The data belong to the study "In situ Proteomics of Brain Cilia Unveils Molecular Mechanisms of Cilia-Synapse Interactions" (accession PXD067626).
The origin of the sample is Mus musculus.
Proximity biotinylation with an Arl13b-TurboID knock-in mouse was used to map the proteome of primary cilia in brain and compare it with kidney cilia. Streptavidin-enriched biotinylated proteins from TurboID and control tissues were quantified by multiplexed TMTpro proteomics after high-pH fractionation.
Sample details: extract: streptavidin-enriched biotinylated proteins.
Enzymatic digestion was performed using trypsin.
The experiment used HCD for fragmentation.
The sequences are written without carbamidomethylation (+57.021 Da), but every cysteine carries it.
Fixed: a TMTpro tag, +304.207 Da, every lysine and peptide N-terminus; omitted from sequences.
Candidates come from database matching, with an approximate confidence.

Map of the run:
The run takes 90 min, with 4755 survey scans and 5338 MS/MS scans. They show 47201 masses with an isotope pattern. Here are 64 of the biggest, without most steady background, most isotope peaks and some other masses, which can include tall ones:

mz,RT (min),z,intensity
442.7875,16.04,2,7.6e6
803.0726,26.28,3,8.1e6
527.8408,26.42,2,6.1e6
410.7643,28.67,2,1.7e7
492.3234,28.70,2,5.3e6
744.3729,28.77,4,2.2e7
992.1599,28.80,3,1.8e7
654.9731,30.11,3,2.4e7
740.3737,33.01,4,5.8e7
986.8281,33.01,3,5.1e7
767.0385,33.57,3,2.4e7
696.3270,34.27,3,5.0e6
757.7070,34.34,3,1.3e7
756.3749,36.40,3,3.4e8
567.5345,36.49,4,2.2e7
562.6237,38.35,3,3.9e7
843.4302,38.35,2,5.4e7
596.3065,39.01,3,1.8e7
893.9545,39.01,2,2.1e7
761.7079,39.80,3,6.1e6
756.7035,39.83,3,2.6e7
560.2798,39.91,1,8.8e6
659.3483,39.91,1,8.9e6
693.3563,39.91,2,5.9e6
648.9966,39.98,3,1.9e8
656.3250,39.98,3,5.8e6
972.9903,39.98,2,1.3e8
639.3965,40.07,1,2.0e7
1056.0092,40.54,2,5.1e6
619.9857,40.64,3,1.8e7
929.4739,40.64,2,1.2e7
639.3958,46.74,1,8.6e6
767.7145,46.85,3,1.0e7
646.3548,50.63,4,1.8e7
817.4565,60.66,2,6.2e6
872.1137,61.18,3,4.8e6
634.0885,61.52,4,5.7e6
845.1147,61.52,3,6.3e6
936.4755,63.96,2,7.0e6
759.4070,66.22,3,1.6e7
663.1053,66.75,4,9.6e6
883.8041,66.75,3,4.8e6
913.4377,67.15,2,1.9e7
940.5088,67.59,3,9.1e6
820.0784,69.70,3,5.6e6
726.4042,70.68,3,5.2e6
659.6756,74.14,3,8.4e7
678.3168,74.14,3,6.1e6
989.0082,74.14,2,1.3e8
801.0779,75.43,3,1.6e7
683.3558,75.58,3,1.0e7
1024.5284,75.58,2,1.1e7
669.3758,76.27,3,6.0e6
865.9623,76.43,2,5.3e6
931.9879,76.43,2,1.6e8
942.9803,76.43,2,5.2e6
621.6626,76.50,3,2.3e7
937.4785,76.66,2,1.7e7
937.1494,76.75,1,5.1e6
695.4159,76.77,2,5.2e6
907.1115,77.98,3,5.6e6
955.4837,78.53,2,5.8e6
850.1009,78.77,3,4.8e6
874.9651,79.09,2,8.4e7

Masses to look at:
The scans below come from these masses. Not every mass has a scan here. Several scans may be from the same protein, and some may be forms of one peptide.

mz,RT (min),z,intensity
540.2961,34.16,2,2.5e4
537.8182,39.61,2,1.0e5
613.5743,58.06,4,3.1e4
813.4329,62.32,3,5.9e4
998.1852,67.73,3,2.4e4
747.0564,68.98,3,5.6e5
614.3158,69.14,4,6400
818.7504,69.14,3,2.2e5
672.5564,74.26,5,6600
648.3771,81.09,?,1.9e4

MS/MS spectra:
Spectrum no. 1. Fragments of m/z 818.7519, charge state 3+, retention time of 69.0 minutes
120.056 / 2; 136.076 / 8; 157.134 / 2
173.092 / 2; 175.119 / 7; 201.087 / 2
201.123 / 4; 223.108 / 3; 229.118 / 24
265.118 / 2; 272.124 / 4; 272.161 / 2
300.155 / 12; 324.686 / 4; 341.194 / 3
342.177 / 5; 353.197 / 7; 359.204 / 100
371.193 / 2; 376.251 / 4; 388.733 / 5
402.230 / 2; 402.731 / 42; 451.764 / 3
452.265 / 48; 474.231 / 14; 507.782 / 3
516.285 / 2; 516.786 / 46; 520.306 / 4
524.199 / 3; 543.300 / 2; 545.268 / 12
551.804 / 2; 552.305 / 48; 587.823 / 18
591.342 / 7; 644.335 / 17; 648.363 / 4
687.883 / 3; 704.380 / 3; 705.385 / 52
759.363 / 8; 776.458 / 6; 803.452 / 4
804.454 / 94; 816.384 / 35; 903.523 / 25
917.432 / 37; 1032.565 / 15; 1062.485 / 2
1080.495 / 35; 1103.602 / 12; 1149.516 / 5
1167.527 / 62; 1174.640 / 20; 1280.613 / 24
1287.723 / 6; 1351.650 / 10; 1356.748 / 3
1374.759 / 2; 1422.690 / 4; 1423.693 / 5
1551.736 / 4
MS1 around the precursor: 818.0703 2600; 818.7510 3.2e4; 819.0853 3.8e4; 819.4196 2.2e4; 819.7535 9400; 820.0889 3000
Match: AGSAGGVVEAAISYTGDVADPSR (prob. 99%)
Peak annotations:
ion	m/z
Imm-Y	136.076
EA-28 internal	173.092
y1	175.119
EA internal	201.087
IS internal	201.123
VE internal	229.118
YT internal	265.118
EAA internal	272.124
AIS internal	272.161
VEA internal	300.155
y3-18	341.194
y3-17	342.177
y3	359.204
VEAA internal	371.193
b1	376.251
y4	474.231
b3	520.306
y5	545.268
b4	591.342
y6	644.335
b5	648.363
b6	705.385
y7	759.363
a7	776.458
b7	804.454
y8	816.384
b8	903.523
y9	917.432
b9	1032.565
y10-18	1062.485
y10	1080.495
b10	1103.602
y11-18	1149.516
y11	1167.527
b11	1174.640
y12	1280.613
b12	1287.723
y13	1351.650
b13-18	1356.748
b13	1374.759
y14	1422.690
y14 13C	1423.693
y15	1551.736

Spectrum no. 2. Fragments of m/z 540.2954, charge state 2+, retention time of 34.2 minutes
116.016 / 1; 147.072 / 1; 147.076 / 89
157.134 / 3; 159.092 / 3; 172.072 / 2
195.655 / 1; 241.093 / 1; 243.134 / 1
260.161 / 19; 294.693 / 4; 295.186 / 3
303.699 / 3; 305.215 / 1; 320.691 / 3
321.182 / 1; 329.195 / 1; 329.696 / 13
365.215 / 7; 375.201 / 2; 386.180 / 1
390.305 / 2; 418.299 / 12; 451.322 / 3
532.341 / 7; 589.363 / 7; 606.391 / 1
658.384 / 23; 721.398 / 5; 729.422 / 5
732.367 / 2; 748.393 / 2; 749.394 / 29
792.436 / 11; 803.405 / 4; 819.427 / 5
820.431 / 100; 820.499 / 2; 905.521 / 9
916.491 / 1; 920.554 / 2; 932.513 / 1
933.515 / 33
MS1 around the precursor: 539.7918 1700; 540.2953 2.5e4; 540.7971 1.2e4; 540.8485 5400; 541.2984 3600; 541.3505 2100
Match: INGCAIQ (prob. 99%)
Peak annotations:
ion	m/z
y1	147.076
NG internal	172.072
y2-17	243.134
y2	260.161
tag ion	305.215
a1	390.305
b1	418.299
b2	532.341
b3	589.363
a4	721.398
b4-17	732.367
b4	749.394
a5	792.436
b5-17	803.405
b5	820.431
a6	905.521
b6-17	916.491
b6	933.515

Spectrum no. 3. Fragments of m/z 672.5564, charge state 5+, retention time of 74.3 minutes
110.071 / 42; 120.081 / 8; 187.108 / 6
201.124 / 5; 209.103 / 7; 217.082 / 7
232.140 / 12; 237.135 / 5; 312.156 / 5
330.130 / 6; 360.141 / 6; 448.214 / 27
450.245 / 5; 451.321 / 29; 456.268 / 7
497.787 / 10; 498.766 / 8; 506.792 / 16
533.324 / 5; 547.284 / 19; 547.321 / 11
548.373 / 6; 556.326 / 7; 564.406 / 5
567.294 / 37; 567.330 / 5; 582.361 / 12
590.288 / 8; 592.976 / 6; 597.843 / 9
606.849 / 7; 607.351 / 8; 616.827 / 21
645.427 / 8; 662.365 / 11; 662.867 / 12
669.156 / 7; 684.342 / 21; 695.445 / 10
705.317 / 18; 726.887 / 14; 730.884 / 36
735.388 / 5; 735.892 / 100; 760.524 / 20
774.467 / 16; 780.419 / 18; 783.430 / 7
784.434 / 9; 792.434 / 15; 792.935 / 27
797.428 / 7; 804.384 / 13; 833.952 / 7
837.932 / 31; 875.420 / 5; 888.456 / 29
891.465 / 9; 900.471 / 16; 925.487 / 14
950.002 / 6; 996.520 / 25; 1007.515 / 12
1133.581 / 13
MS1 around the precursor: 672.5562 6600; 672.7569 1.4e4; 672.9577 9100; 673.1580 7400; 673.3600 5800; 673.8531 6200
Match: LQVEHTVTEEITDVDLVHAQIHVSEGR (prob. 99%)
Peak annotations:
ion	m/z
Imm-H	110.071
VS internal	187.108
TV internal	201.124
HA internal	209.103
TD internal	217.082
y2	232.140
VH internal	237.135
DVD internal	330.130
TEE internal	360.141
y4	448.214
HAQI internal	450.245
b5^2	456.268
b6-18^2	497.787
y9^2	498.766
b6^2	506.792
y5	547.284
b7-18^2	547.321
b7^2	556.326
y10^2	567.294
b8-18^2	597.843
b8^2	606.849
b8^2 13C	607.351
y11^2	616.827
b3	645.427
b9-18^2	662.365
b9-18^2 13C	662.867
p-17^5	669.156
y6	684.342
b10-18^2	726.887
y13^2	730.884
b10^2	735.892
b4	774.467
y14^2	780.419
b11-18^2	783.430
b11^2	792.434
b11^2 13C	792.935
y7	797.428
b12-18^2	833.952
y15^2	837.932
y16^2	888.456
b13-18^2	891.465
b13^2	900.471
y8	925.487
b14^2	950.002
y9	996.520
b15^2	1007.515
y10	1133.581

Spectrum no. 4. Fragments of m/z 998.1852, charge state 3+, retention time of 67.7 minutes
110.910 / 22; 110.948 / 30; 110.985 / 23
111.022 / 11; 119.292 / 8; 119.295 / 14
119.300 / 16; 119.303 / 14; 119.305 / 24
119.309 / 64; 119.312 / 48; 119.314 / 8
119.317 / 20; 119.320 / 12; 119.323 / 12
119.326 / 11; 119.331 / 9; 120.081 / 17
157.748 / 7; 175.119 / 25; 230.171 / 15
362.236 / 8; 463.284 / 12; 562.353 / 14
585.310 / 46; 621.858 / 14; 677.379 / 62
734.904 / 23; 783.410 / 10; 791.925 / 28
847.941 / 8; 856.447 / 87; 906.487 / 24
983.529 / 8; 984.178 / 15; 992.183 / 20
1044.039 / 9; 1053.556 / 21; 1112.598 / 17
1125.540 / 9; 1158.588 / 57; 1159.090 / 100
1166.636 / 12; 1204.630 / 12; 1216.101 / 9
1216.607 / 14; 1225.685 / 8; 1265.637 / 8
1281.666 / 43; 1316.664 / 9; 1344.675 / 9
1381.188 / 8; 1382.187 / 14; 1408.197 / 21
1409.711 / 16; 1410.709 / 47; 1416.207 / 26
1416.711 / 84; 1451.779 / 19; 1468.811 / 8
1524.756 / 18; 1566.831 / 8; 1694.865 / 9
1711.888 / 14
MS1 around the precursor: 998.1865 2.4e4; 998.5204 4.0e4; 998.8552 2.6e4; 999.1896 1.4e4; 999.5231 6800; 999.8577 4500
Match: GTVDTQFIDENPELFQLRPAQNR (prob. 99%)
Peak annotations:
ion	m/z
Imm-F	120.081
y1	175.119
b1	362.236
b2	463.284
b3	562.353
y5	585.310
y10^2	621.858
b4	677.379
y12^2	734.904
y13-17^2	783.410
y13^2	791.925
y14-17^2	847.941
y14^2	856.447
b6	906.487
p-18^3	992.183
y17^2	1044.039
b7	1053.556
y9-17	1112.598
y19^2	1158.588
y19^2 13C	1159.090
b8	1166.636
b18^2	1204.630
y20^2	1216.101
y20^2 13C	1216.607
y10-17	1225.685
y21^2	1265.637
b9	1281.666
b22^2	1409.711
b10	1410.709
y12-17	1451.779
y12	1468.811
b11	1524.756
y14-17	1694.865
y14	1711.888

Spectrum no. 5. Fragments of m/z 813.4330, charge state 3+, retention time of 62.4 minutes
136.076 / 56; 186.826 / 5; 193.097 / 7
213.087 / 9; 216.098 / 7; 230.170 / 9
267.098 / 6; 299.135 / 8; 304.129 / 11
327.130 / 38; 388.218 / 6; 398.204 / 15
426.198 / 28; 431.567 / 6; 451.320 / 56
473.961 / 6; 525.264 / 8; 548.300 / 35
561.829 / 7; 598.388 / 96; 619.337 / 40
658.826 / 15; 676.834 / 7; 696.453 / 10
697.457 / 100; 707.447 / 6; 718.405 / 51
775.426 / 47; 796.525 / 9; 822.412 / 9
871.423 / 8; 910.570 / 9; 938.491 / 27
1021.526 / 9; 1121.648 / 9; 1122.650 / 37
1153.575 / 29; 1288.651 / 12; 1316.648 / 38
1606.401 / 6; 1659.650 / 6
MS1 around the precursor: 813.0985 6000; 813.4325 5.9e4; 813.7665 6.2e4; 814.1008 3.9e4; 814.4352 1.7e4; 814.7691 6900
Match: GAN(+0.98)AVGYTNYPDNVVFK (prob. 95%)
Peak annotations:
ion	m/z
Imm-Y	136.076
PD internal	213.087
TN internal	216.098
PDN internal	327.130
PDNV internal	426.198
y1	451.320
PDNVV internal	525.264
b3	548.300
y7^2	561.829
y2	598.388
b4	619.337
y3	697.457
b5	718.405
b6	775.426
y4	796.525
y5	910.570
b7	938.491
b8-18	1021.526
y7	1122.650
b9	1153.575
a10	1288.651
b10	1316.648

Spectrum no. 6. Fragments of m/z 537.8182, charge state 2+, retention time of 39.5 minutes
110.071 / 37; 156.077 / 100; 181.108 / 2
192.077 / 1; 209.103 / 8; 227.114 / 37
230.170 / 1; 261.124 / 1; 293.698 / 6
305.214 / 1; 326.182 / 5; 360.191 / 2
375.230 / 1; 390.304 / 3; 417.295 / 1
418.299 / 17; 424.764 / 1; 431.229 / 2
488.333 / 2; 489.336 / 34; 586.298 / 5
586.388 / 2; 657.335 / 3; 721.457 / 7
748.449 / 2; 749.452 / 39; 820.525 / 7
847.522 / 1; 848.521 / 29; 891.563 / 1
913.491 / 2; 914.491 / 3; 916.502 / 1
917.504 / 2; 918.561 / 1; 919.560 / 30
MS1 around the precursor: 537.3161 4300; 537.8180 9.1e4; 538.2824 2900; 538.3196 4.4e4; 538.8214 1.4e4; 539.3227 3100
Match: IAPYVAH (prob. 99%)
Peak annotations:
ion	m/z
Imm-H	110.071
y1	156.077
y2-18	209.103
y2	227.114
PY internal	261.124
tag ion	305.214
y3	326.182
PYV internal	360.191
a1	390.304
b1	418.299
APYV internal	431.229
b2	489.336
y5	586.298
b3	586.388
y6	657.335
a4	721.457
b4	749.452
a5	820.525
b5	848.521
a6	891.563
b6	919.560

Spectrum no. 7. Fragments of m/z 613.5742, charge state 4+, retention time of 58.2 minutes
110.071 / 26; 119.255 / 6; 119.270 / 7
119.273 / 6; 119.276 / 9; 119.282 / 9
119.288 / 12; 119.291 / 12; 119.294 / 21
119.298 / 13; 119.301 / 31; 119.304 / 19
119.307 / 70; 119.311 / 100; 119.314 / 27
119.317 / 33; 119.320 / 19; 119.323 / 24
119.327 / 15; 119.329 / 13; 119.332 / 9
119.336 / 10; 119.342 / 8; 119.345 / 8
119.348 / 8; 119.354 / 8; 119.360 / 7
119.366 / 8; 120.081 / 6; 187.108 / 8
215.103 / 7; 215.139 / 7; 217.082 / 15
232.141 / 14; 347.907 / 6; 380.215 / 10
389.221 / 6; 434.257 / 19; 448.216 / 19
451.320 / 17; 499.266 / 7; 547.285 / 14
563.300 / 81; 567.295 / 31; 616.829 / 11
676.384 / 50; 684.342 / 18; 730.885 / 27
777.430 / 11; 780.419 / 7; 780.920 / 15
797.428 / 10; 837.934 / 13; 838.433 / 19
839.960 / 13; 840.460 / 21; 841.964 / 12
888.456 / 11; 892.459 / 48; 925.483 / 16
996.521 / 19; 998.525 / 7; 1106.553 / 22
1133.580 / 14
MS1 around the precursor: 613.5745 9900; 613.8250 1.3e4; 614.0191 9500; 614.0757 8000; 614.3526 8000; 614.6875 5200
Against scan 3, the neutral mass is about 907.48 Da lighter. Shared peaks include that scan's y9, y10, y10^2, y11^2, y13^2, y14^2, y15^2 and y16^2.
Match: EEITDVDLVHAQIHVSEGR (prob. 99%)
Peak annotations:
ion	m/z
Imm-H	110.071
VS internal	187.108
DV internal	215.103
IT internal	215.139
TD internal	217.082
y2	232.141
b1	434.257
y4	448.216
y5	547.285
b2	563.300
y10^2	567.295
y11^2	616.829
b3	676.384
y6	684.342
y13^2	730.885
b4	777.430
y14^2	780.419
y7	797.428
y15^2	837.934
y15^2 13C	838.433
y16^2	888.456
b5	892.459
y8	925.483
y9	996.521
b7	1106.553
y10	1133.580

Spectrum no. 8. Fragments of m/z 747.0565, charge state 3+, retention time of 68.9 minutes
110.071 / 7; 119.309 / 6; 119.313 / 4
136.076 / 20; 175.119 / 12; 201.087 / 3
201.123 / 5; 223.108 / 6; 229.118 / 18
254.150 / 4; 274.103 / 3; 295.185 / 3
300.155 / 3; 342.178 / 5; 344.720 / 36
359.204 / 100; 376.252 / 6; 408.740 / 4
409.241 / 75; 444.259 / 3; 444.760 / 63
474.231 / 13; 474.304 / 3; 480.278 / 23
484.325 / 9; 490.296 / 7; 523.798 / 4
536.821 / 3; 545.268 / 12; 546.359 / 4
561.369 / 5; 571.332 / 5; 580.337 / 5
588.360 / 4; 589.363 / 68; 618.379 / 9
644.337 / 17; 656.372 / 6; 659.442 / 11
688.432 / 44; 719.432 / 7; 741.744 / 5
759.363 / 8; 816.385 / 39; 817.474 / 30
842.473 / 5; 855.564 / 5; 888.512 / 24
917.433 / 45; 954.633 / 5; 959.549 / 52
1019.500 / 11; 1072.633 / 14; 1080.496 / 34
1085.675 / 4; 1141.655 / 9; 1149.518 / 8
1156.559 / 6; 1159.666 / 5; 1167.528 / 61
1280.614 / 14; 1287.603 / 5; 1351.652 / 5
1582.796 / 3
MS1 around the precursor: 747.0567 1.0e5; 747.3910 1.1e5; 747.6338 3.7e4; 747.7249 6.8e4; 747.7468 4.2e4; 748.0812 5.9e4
Relative to scan 1, this peptide measures about 215.09 Da lighter. Recurring here: scan 1's y6, y7, y8, y9, y10, y11, y12 and y13. Moved by the same mass: that scan's b6 to 490.296 (b3 here), b7 to 589.363 (b4 here), b8 to 688.432 (b5 here), b9 to 817.474 (b6 here), b10 to 888.512 (b7 here).
Match: AGGVVEAAISYTGDVADPSR (prob. 99%)
Peak annotations:
ion	m/z
Imm-Y	136.076
y1	175.119
EA internal	201.087
IS internal	201.123
VE internal	229.118
TGD internal	274.103
VEA internal	300.155
y3-17	342.178
y3	359.204
b1	376.252
y4	474.231
b3	490.296
y5	545.268
a4	561.369
b4	589.363
y6	644.337
b5	688.432
y7	759.363
y8	816.385
b6	817.474
b7	888.512
y9	917.433
b8	959.549
b9	1072.633
y10	1080.496
b10-18	1141.655
y11-18	1149.518
b10	1159.666
y11	1167.528
y12	1280.614
y13	1351.652

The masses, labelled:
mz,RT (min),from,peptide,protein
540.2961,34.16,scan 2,INGCAIQ,Pc
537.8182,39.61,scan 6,IAPYVAH,Pc
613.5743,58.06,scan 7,EEITDVDLVHAQIHVSEGR,Pc
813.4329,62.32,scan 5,GAN(+0.98)AVGYTNYPDNVVFK,Pc
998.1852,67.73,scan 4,GTVDTQFIDENPELFQLRPAQNR,Pc
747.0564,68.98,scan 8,AGGVVEAAISYTGDVADPSR,Pc
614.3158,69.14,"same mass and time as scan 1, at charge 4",AGSAGGVVEAAISYTGDVADPSR,Pc
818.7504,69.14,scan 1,AGSAGGVVEAAISYTGDVADPSR,Pc
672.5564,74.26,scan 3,LQVEHTVTEEITDVDLVHAQIHVSEGR,Pc
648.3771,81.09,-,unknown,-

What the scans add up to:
- Scans 1, 2, 3, 4, 5, 6, 7 and 8: 8 peptides of Pyruvate carboxylase, mitochondrial (Pc, Q05920). These scans cover residues 329-355, 369-375, 474-496, 590-596, 645-661 and 693-715 of its 1178 residues.